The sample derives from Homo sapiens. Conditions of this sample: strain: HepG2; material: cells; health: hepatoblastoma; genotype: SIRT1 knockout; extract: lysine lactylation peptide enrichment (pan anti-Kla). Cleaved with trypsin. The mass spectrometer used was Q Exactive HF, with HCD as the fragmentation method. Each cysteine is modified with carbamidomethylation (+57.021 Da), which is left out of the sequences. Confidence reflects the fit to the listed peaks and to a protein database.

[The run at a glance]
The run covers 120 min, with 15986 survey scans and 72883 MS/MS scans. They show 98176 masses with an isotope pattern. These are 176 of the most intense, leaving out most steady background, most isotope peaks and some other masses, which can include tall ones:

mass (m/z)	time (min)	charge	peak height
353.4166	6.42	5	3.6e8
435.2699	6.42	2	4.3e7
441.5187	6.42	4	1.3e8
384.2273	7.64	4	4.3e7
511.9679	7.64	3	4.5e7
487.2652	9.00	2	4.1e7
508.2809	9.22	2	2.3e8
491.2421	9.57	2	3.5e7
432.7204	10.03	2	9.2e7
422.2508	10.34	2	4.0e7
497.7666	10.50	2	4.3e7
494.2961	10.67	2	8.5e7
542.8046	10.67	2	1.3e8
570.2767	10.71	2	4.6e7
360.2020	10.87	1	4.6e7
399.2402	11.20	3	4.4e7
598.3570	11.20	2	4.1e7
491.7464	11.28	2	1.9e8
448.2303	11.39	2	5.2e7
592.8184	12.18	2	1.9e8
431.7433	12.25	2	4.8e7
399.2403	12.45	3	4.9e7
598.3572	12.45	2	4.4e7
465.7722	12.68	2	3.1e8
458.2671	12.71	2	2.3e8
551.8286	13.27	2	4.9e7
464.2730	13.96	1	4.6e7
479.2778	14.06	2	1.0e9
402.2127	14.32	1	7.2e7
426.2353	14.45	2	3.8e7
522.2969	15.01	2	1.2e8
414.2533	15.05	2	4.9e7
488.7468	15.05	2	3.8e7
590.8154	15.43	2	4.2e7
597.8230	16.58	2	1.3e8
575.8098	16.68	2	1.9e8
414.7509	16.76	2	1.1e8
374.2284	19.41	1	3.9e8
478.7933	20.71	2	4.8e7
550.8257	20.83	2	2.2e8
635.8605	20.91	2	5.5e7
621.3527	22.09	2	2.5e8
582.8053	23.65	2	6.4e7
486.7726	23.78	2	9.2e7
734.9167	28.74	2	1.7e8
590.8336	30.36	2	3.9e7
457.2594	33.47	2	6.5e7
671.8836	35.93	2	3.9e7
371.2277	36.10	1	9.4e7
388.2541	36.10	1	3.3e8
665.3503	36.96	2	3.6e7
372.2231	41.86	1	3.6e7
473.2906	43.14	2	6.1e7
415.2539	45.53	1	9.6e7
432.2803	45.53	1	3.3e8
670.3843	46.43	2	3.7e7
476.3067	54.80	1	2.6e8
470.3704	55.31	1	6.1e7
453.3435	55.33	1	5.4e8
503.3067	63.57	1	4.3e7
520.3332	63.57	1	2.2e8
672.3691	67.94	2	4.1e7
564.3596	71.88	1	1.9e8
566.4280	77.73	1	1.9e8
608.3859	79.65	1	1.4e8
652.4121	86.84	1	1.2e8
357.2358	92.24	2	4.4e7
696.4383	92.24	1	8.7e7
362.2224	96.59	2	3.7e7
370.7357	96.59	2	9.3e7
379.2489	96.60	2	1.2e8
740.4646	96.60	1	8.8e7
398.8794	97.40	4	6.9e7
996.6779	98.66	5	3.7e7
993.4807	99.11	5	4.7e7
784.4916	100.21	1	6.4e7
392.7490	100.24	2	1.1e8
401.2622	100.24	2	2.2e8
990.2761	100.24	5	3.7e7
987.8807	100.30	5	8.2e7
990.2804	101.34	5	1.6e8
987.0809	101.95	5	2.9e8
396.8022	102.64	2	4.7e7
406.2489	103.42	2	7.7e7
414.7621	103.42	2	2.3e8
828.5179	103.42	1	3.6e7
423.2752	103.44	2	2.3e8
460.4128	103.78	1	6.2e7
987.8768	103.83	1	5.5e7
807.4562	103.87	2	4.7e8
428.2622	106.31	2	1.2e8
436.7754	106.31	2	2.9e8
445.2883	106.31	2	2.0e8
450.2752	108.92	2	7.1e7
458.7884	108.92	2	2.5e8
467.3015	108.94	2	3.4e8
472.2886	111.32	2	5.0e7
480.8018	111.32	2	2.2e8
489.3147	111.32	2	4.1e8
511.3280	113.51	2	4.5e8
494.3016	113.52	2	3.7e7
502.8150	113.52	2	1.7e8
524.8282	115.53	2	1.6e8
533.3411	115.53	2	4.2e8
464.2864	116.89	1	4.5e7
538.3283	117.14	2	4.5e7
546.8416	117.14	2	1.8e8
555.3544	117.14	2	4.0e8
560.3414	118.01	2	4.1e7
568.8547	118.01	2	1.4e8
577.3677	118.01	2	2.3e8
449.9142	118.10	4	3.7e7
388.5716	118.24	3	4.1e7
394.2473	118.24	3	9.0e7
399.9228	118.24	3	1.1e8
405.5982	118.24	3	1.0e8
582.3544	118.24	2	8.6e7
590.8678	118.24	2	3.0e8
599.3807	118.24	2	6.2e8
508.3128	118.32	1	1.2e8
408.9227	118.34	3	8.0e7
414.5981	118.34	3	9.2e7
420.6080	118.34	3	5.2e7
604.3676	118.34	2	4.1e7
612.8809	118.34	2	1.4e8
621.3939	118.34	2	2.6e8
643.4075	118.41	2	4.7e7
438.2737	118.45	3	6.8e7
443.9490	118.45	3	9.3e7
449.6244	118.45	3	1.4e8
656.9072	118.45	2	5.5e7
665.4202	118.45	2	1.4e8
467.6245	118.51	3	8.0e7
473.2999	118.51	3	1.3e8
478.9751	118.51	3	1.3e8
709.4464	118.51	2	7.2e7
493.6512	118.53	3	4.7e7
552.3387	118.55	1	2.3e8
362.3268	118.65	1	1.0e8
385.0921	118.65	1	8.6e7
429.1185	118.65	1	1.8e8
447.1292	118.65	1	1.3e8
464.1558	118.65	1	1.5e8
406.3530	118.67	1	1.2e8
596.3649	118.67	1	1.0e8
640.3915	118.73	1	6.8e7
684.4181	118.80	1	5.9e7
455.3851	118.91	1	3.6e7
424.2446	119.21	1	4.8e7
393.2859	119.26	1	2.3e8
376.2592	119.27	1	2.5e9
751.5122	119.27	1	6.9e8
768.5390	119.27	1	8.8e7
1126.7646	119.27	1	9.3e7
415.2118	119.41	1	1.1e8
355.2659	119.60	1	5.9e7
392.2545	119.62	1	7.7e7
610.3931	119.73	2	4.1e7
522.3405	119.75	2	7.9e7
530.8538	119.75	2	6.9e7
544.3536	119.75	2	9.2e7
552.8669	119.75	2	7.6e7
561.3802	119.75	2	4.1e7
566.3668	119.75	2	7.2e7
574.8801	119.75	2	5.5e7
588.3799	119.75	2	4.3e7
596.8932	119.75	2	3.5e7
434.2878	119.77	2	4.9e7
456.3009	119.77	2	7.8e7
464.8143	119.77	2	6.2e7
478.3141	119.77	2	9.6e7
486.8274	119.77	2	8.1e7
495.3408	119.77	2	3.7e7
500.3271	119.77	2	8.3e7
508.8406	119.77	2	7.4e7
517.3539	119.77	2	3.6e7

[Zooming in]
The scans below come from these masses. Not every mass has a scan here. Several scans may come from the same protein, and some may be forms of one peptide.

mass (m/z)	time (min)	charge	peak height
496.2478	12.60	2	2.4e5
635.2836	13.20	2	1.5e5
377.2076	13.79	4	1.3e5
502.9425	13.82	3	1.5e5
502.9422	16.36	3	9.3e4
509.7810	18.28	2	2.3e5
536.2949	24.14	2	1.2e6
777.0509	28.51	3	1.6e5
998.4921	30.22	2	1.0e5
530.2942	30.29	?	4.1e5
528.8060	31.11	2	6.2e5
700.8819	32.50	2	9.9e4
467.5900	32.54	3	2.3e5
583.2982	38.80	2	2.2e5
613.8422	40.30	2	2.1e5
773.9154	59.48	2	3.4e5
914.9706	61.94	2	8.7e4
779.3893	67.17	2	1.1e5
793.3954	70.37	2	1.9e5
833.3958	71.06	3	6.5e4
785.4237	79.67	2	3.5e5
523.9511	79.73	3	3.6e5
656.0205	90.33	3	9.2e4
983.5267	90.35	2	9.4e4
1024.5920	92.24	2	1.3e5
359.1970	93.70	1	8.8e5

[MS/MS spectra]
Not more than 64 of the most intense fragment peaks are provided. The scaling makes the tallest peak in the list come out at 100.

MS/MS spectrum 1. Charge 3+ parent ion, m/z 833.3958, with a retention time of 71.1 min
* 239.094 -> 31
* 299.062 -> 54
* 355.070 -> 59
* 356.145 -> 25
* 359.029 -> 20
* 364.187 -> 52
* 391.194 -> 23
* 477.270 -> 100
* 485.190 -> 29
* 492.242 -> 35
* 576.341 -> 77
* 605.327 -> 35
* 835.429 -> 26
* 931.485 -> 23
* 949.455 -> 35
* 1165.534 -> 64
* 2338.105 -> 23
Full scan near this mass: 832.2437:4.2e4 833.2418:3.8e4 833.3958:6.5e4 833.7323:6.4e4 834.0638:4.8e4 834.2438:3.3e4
Peak identities: 391.194 y3 +SER, 492.242 y4 +T, 605.327 y5 +I, 835.429 y7 +TE, 949.455 y8 +N, 1165.534 y10 +SE, 364.187 b2 +YK(+72.02), 477.270 b3 +L, 576.341 b4 +V, 931.485 b7 +PEE, 356.145 int PEE, 485.190 int PEEE
Peptide: YK(+72.02)LVPEEETTASENTEITSER
Est. probability: 75%
Other contenders: none

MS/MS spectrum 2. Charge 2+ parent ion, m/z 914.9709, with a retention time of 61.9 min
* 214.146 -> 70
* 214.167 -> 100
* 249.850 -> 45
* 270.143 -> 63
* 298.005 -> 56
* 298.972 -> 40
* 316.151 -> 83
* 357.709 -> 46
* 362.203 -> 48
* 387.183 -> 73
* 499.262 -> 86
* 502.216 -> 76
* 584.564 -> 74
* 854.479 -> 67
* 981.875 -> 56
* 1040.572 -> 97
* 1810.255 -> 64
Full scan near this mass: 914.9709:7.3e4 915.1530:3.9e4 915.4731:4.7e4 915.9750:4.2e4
Peak identities: 362.203 y3 +SQK, 499.262 y4 +H, 854.479 y7 +LEI, 1040.572 y9 +SV, 316.151 b2 +K(+72.02)D, 387.183 b3 +A, 502.216 b4 +D
Peptide: K(+72.02)DADSSISVLEIHSQK
Est. probability: 40%
Other contenders: none

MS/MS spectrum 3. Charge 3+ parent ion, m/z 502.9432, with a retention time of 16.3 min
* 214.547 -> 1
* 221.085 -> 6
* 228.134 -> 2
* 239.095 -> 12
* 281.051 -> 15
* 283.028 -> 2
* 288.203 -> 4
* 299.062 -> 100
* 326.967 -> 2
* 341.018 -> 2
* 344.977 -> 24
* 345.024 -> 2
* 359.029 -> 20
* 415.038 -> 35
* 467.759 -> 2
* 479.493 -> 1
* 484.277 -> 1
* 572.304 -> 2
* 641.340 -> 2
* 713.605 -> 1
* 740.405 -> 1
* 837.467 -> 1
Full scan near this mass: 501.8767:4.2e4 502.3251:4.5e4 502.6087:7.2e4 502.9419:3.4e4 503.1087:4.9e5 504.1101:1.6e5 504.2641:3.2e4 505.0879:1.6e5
Peak identities: 288.203 y2 +LR, 641.340 y5 +THD, 740.405 y6 +V, 467.759 y8++ +PP, 572.304 b4
Peptide: K(+72.02)KQDPPVTHDLR as its M+1 isotope
Est. probability: 35%
Other contenders: none

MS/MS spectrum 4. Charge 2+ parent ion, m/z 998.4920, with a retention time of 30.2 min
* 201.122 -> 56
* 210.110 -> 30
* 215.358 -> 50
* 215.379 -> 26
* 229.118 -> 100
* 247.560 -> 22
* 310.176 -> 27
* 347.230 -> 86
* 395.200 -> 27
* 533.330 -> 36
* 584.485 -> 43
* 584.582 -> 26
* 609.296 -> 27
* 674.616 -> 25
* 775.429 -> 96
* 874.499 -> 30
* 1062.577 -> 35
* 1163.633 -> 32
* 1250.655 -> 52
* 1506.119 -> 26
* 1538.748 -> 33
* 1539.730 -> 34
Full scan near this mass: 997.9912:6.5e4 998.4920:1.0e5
Peak identities: 347.230 y2 +K(+72.02)K, 533.330 y4 +SV, 775.429 y7 +GGQ, 874.499 y8 +V, 1062.577 y10 +ST, 1163.633 y11 +T, 1250.655 y12 +S, 1538.748 y14 +CQ, 229.118 b2 +EV, 310.176 b3-H2O, 201.122 a2
Peptide: EVVECQSTSTVGGQSVK(+72.02)K as its M+1 isotope
Est. probability: 70%
Other contenders: none

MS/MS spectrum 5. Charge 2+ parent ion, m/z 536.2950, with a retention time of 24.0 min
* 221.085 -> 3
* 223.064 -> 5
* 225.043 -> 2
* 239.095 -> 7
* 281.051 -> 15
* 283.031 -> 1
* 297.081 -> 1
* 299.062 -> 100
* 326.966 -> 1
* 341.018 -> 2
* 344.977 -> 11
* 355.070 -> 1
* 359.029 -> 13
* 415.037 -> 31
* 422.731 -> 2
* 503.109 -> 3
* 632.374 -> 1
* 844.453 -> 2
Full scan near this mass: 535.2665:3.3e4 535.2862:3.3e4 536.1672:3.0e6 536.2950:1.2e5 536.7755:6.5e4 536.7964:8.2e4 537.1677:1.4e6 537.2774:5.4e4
Peak identities: 632.374 y5, 844.453 y7 +PD, 422.731 y7++
Peptide: LNPDGK(+72.02)SIR
Est. probability: 35%
Other contenders: none

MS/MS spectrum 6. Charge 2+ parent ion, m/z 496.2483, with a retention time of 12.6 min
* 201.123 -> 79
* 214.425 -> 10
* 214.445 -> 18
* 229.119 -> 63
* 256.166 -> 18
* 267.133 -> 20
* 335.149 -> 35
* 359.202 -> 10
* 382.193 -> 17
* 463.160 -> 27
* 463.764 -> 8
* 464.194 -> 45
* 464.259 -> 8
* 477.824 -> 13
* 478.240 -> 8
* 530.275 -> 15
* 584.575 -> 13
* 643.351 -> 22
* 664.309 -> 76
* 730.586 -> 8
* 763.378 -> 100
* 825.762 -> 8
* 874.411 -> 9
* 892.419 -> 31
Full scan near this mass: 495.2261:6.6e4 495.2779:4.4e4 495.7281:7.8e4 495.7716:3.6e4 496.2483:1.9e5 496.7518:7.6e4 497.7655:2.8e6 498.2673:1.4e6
Peak identities: 335.149 y2 +CR, 464.194 y3 +E, 664.309 y4 +K(+72.02), 763.378 y5 +V, 382.193 y5++, 892.419 y6 +E, 229.119 b2 +VE, 874.411 y6-H2O, 201.123 a2
Peptide: VEVK(+72.02)ECR
Est. probability: 75%
Other contenders: none

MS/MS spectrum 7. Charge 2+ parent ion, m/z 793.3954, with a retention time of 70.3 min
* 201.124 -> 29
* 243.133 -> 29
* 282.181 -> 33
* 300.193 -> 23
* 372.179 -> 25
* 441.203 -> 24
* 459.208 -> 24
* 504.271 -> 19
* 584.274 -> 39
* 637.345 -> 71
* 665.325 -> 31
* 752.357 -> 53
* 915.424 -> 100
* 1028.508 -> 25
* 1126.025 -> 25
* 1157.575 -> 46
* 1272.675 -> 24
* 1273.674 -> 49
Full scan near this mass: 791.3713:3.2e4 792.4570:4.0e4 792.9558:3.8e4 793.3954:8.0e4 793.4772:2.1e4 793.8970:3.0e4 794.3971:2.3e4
Peak identities: 665.325 y5, 752.357 y6 +S, 915.424 y7 +Y, 1028.508 y8 +I, 300.193 b3 +VSL, 282.181 b3-H2O, 372.179 int LEE, 459.208 int SLEE
Peptide: VSLEEIYSGCTK(+72.02)K
Est. probability: 35%
Other contenders: none

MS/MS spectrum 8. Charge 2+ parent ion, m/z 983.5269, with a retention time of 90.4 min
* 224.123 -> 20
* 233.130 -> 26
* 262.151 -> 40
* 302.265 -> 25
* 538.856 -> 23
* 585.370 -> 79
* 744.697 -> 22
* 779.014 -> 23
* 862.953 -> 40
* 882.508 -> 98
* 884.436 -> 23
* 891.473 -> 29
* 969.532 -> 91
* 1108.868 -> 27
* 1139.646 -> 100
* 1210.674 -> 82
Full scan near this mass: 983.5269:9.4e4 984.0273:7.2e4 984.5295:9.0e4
Peak identities: 262.151 y2 +SR, 585.370 y5 +PLL, 882.508 y8 +PAE, 969.532 y9 +S, 1139.646 y11 +GL, 1210.674 y12 +A, 862.953 y16++, 891.473 y17++ +G, 884.436 b9
Peptide: LAGPGCK(+72.02)AGLSPAEPLLSR
Est. probability: 85%
Other contenders: none

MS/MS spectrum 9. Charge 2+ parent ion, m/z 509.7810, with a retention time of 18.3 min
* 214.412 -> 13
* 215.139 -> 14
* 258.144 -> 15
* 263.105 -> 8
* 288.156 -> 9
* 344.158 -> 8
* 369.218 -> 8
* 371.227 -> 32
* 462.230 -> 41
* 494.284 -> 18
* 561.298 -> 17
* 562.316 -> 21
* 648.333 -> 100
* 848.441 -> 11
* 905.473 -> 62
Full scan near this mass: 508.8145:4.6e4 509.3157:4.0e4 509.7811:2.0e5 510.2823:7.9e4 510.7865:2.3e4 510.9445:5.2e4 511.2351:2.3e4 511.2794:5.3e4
Peak identities: 462.230 y4, 561.298 y5 +V, 648.333 y6 +S, 848.441 y7 +K(+72.02), 905.473 y8 +G, 371.227 b3 +IGK(+72.02), 344.158 y3-NH3, 258.144 int GK(+72.02), 288.156 int K(+72.02)S
Peptide: IGK(+72.02)SVTADR
Est. probability: 75%
Other contenders: none

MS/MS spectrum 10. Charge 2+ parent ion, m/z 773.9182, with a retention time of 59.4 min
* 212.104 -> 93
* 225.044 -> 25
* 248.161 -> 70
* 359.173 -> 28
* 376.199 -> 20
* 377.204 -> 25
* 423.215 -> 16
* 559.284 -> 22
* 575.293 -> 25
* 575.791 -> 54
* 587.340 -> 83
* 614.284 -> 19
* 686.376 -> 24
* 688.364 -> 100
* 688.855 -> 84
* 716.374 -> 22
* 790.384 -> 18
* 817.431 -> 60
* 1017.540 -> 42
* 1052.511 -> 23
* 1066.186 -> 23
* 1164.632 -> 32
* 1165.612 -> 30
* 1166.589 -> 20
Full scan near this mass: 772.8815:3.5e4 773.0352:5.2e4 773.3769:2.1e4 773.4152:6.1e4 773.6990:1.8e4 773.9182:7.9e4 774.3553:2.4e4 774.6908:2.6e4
Peak identities: 248.161 y2 +TK, 377.204 y3 +E, 587.340 y5 +PI, 716.374 y6 +E, 817.431 y7 +T, 1017.540 y8 +K(+72.02), 1164.632 y9 +F, 688.364 y11++ +PN, 212.104 int PN, 359.173 int PNF, 559.284 int PNFK(+72.02)
Peptide: VAPNFK(+72.02)TEPIETK as its M+1 isotope
Est. probability: 90%
Other contenders: none

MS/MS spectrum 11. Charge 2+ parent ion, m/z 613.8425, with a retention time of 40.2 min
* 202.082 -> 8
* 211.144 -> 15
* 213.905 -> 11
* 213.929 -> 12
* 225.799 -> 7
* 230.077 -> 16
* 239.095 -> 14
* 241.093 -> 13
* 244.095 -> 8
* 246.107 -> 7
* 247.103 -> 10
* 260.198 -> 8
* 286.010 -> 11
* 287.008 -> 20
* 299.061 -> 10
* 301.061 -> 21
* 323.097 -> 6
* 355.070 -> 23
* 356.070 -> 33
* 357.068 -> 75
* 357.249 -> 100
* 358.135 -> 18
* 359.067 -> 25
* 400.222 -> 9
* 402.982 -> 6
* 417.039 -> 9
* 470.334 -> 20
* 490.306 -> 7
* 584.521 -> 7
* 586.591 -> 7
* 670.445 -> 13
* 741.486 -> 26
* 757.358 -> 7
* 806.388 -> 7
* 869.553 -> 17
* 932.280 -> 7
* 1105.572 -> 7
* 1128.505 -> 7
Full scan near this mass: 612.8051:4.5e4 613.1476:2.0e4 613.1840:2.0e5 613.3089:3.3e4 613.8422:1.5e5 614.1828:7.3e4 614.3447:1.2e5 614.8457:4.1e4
Peak identities: 260.198 y2 +LK, 357.249 y3 +P, 470.334 y4 +I, 670.445 y5 +K(+72.02), 741.486 y6 +A, 869.553 y7 +Q, 230.077 b2 +ND, 358.135 b3 +Q, 202.082 a2, 400.222 int QAK(+72.02)
Peptide: NDQQAK(+72.02)IPLK
Est. probability: 75%
Other contenders: none

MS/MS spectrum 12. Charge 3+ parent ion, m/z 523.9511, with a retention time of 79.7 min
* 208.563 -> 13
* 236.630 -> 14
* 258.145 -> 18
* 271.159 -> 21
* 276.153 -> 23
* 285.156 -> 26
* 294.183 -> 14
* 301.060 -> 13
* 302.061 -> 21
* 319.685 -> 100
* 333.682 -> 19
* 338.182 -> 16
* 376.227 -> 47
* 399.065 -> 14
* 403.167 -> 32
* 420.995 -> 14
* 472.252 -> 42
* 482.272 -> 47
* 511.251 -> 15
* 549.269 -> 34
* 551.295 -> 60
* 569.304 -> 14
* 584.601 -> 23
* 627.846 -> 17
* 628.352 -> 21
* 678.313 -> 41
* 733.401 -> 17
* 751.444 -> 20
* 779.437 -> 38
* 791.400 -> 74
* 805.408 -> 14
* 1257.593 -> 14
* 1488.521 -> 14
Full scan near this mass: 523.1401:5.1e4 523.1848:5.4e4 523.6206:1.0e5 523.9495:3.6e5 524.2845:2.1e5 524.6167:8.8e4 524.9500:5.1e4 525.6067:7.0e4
Peak identities: 276.153 y2 +EK, 549.269 y4 +CL, 678.313 y5 +E, 791.400 y6 +L, 627.846 y10++, 472.252 b3 +DK(+72.02)R, 236.630 b3++, 569.304 b4 +P, 285.156 b4++, 333.682 b5++ +P, 779.437 b6 +I, 258.145 y2-H2O, 551.295 b4-H2O, 751.444 a6, 403.167 int LEC, 628.352 y10++ isotope
Peptide: DK(+72.02)RPPILECLEK
Est. probability: 75%
Other contenders: none

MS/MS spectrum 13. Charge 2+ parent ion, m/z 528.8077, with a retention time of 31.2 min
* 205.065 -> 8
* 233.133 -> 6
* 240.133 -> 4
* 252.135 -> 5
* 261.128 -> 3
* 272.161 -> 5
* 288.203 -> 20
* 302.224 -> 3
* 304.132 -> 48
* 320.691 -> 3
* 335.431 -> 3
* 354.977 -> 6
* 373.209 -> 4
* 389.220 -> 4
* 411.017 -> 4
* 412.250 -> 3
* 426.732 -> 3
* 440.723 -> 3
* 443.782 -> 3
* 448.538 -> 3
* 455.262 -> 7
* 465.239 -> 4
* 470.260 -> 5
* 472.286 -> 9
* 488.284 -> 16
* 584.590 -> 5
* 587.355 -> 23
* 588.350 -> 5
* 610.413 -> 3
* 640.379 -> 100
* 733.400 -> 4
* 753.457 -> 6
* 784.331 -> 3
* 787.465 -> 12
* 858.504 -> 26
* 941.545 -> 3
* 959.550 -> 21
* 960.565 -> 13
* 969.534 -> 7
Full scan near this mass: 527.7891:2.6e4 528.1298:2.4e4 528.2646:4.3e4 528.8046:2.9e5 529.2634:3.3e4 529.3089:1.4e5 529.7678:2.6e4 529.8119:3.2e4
Peak identities: 288.203 y2 +IR, 488.284 y4 +AE, 587.355 y5 +V, 787.465 y6 +K(+72.02), 858.504 y7 +A, 959.550 y8 +T, 470.260 b4, 320.691 b6++ +VA, 941.545 y8-H2O, 252.135 b3-H2O, 272.161 int AK(+72.02), 373.209 int TAK(+72.02)
Peptide: PTAK(+72.02)VAEIR
Est. probability: 90%
Other contenders: none

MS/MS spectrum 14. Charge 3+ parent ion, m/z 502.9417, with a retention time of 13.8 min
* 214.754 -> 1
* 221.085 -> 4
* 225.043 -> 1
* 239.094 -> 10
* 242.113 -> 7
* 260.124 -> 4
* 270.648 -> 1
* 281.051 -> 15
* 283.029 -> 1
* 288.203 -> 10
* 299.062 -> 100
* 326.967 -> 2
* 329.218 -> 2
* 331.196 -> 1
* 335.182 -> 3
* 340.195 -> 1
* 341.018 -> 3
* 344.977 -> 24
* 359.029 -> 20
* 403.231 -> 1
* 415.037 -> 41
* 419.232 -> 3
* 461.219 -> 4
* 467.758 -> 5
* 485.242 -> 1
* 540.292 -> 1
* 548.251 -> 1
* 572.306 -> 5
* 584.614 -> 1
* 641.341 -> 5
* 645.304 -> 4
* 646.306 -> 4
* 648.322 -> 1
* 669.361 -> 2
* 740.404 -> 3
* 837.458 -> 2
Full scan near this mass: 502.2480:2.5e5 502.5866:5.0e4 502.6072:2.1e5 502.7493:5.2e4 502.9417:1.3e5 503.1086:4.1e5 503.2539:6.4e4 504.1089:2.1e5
Peak identities: 288.203 y2 +LR, 403.231 y3 +D, 540.292 y4 +H, 270.648 y4++, 641.341 y5 +T, 740.404 y6 +V, 837.458 y7 +P, 419.232 y7++, 467.758 y8++ +P, 329.218 b2 +K(+72.02)K, 572.306 b4 +QD, 669.361 b5 +P, 335.182 b5++
Peptide: K(+72.02)KQDPPVTHDLR as its M+1 isotope
Est. probability: 65%
Other contenders: KK(+72.02)QDPPVTHDLR as its M+1 isotope (10%)

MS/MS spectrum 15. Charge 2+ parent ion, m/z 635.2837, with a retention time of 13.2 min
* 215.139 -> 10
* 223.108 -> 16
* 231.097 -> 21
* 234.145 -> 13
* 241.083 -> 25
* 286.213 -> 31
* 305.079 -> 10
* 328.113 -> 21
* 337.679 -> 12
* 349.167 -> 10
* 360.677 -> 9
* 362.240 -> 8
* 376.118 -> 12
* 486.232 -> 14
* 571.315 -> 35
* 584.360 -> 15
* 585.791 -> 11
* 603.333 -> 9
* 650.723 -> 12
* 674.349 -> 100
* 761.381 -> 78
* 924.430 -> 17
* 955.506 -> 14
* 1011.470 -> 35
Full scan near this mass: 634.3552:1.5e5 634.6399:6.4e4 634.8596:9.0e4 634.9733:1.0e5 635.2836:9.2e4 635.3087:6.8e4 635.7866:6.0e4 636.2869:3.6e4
Peak identities: 674.349 y5, 337.679 y5++, 761.381 y6 +S, 924.430 y7 +Y, 1011.470 y8 +S, 241.083 b2-H2O, 328.113 b3-H2O, 231.097 a2
Peptide: EESYSPSK(+72.02)DR
Est. probability: 40%
Other contenders: none

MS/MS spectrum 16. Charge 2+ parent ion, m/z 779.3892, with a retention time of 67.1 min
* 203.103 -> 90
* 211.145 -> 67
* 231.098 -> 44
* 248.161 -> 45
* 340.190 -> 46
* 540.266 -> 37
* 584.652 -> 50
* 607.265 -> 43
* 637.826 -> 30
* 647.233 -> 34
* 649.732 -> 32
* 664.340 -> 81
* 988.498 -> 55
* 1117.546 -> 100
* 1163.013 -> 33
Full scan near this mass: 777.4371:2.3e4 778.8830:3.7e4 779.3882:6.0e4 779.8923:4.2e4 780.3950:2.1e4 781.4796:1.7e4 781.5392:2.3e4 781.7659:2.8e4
Peak identities: 248.161 y2 +TK, 540.266 y4 +YE, 988.498 y7 +TK(+72.02)F, 1117.546 y8 +E, 664.340 y10++ +PI, 231.098 b2 +TE, 203.103 a2, 211.145 int PI
Peptide: TEPIETK(+72.02)FYETK
Est. probability: 40%
Other contenders: none

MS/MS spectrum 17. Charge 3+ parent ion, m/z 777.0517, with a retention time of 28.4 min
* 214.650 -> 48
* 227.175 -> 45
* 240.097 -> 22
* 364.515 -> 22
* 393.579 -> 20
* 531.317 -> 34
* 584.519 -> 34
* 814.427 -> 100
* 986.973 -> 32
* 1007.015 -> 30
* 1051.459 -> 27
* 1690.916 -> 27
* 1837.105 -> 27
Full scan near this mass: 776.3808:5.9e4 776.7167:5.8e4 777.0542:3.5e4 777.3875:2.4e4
Peak identities: 531.317 y4, 814.427 y7 +PGE, 227.175 b2 +IL
Peptide: ILEQEEEEEQAGKPGEPSK(+72.02)K as its M+2 isotope
Est. probability: 40%
Other contenders: none

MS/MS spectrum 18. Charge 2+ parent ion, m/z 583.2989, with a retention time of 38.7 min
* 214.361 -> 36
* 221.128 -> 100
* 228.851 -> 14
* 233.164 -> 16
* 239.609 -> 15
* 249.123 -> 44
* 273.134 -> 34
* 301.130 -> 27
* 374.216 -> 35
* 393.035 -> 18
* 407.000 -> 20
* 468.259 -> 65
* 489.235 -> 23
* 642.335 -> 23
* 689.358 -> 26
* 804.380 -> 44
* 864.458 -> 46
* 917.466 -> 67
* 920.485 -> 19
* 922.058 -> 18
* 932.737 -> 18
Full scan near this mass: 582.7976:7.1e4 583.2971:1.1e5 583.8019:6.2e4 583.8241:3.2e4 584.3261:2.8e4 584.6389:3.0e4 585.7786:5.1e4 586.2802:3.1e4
Peak identities: 374.216 y3 +AQR, 489.235 y4 +D, 689.358 y5 +K(+72.02), 804.380 y6 +D, 917.466 y7 +L, 249.123 b2 +TF, 221.128 a2
Peptide: TFLDK(+72.02)DAQR
Est. probability: 75%
Other contenders: none

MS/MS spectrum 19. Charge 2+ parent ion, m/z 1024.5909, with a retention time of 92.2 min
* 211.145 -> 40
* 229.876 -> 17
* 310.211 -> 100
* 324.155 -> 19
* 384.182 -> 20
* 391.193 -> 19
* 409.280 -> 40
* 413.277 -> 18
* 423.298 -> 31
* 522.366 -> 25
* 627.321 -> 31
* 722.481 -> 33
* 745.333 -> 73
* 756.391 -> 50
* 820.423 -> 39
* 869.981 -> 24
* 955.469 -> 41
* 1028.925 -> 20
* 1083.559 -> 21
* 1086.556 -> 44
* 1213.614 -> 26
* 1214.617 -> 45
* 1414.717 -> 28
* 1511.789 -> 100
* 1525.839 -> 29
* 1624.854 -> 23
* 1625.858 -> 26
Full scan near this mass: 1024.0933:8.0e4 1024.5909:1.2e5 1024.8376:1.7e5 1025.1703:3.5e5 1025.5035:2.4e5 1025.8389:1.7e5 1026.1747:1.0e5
Peak identities: 745.333 y6, 955.469 y8 +PL, 1083.559 y9 +K, 1525.839 y12 +K(+72.02)LE, 1624.854 y13 +V, 211.145 b2 +LP, 310.211 b3 +V, 423.298 b4 +I, 522.366 b5 +V, 722.481 b6 +K(+72.02), 409.280 int PVIV, 413.277 int IVK(+72.02), 1625.858 y13 isotope
Peptide: LPVIVK(+72.02)LEKPLPENEEK as its M+1 isotope
Est. probability: 90%
Other contenders: none

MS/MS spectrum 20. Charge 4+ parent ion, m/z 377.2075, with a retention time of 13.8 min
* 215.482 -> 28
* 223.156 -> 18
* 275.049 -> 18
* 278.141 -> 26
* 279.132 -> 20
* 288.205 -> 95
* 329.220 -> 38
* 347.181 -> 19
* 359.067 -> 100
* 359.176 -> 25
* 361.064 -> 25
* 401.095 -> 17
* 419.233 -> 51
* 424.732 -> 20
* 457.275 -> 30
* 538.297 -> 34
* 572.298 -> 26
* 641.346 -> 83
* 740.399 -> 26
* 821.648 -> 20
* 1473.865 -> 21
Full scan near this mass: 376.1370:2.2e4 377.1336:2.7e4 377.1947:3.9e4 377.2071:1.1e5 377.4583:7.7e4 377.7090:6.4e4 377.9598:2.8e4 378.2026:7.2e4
Peak identities: 288.205 y2 +LR, 641.346 y5 +THD, 740.399 y6 +V, 419.233 y7++ +P, 329.220 b2 +KK(+72.02), 457.275 b3 +Q, 572.298 b4 +D, 278.141 b4-NH3++, 424.732 b7-NH3++
Peptide: KK(+72.02)QDPPVTHDLR
Est. probability: 45%
Other contenders: K(+72.02)KQDPPVTHDLR (30%)

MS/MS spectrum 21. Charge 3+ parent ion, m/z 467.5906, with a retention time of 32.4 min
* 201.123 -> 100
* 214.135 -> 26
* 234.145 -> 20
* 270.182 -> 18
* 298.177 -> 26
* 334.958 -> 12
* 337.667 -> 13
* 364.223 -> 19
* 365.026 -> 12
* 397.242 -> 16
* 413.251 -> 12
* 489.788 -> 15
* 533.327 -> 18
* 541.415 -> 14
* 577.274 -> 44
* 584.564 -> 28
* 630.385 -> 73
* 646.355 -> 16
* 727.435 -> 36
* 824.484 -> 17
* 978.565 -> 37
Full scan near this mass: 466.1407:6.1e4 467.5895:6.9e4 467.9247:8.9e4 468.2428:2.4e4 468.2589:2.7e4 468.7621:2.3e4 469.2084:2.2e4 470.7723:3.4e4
Peak identities: 234.145 y2 +SK, 533.327 y4 +K(+72.02)V, 630.385 y5 +P, 727.435 y6 +P, 364.223 y6++, 824.484 y7 +P, 978.565 y9 +PG, 489.788 y9++, 577.274 b6, 337.667 b7++ +P, 201.123 a2, 270.182 int PK(+72.02)-CO, 298.177 int PK(+72.02), 646.355 int PGPPPK(+72.02)
Peptide: DLGHPGPPPK(+72.02)VSK
Est. probability: 90%
Other contenders: none

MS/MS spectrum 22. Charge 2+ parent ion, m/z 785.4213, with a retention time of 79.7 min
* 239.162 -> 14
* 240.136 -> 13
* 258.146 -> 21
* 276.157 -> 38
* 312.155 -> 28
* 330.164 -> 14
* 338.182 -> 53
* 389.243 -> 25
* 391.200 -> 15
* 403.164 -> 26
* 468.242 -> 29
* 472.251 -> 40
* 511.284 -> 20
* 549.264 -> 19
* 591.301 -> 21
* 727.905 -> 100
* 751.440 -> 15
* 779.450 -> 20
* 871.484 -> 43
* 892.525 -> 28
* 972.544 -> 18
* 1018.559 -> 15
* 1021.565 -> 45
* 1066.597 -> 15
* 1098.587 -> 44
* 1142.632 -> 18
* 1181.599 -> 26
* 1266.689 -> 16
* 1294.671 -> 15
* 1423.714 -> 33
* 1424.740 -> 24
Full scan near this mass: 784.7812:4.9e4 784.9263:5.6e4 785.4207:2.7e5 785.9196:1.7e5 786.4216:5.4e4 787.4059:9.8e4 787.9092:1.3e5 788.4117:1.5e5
Peak identities: 276.157 y2 +EK, 389.243 y3 +L, 549.264 y4 +C, 1098.587 y9, 727.905 y11++ +K(+72.02)R, 472.251 b3 +DK(+72.02)R, 779.450 b6 +PPI, 892.525 b7 +L, 1021.565 b8 +E, 511.284 b8++, 1181.599 b9 +C, 591.301 b9++, 1294.671 b10 +L, 1423.714 b11 +E, 258.146 y2-H2O, 751.440 a6, 1266.689 a10, 403.164 int LEC
Peptide: DK(+72.02)RPPILECLEK
Est. probability: 75%
Other contenders: none

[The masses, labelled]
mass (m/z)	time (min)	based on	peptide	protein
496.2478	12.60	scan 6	VEVK(+72.02)ECR (uncertain)	RSF1, if the peptide is right
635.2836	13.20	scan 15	EESYSPSK(+72.02)DR (only a guess)	RSF1, if the peptide is right
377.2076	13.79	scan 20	KK(+72.02)QDPPVTHDLR (only a guess)	DNAJB1, if the peptide is right
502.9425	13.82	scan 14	K(+72.02)KQDPPVTHDLR as its M+1 isotope (uncertain)	DNAJB1, if the peptide is right
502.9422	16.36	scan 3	K(+72.02)KQDPPVTHDLR as its M+1 isotope (only a guess)	DNAJB1, if the peptide is right
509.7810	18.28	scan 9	IGK(+72.02)SVTADR (uncertain)	RSF1, if the peptide is right
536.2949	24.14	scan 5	LNPDGK(+72.02)SIR (only a guess)	DNAJB1, if the peptide is right
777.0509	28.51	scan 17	ILEQEEEEEQAGKPGEPSK(+72.02)K as its M+2 isotope (only a guess)	SRRT, if the peptide is right
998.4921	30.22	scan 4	EVVECQSTSTVGGQSVK(+72.02)K as its M+1 isotope (uncertain)	RSF1, if the peptide is right
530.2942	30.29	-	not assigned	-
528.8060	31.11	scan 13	PTAK(+72.02)VAEIR	RSF1
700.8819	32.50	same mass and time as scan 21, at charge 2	DLGHPGPPPK(+72.02)VSK	MED26
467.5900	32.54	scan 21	DLGHPGPPPK(+72.02)VSK	MED26
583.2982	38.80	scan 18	TFLDK(+72.02)DAQR (uncertain)	RSF1, if the peptide is right
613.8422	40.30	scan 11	NDQQAK(+72.02)IPLK (uncertain)	RSF1, if the peptide is right
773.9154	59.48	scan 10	VAPNFK(+72.02)TEPIETK as its M+1 isotope	RSF1
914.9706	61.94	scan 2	K(+72.02)DADSSISVLEIHSQK (only a guess)	RSF1, if the peptide is right
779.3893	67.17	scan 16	TEPIETK(+72.02)FYETK (only a guess)	RSF1, if the peptide is right
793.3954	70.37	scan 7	VSLEEIYSGCTK(+72.02)K (only a guess)	DNAJB1, if the peptide is right
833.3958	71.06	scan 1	YK(+72.02)LVPEEETTASENTEITSER (uncertain)	RSF1, if the peptide is right
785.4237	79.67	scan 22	DK(+72.02)RPPILECLEK (uncertain)	RSF1, if the peptide is right
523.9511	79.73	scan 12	DK(+72.02)RPPILECLEK (uncertain)	RSF1, if the peptide is right
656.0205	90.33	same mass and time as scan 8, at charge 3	LAGPGCK(+72.02)AGLSPAEPLLSR	MED26
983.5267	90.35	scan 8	LAGPGCK(+72.02)AGLSPAEPLLSR	MED26
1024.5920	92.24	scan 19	LPVIVK(+72.02)LEKPLPENEEK as its M+1 isotope	RSF1
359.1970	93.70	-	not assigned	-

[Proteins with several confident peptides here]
- Scans 8 and 21: 2 peptides of Mediator of RNA polymerase II transcription subunit 26 (MED26, O95402). These scans cover residues 155-167 and 351-369 of its 600 residues.
- Scans 10, 13 and 19: 3 peptides of Remodeling and spacing factor 1 (RSF1, Q96T23). These scans cover residues 289-305, 451-463 and 784-792 of its 1441 residues. Scans 1, 2, 4, 6, 9, 11, 12, 15, 16, 18 and 22 may belong here too.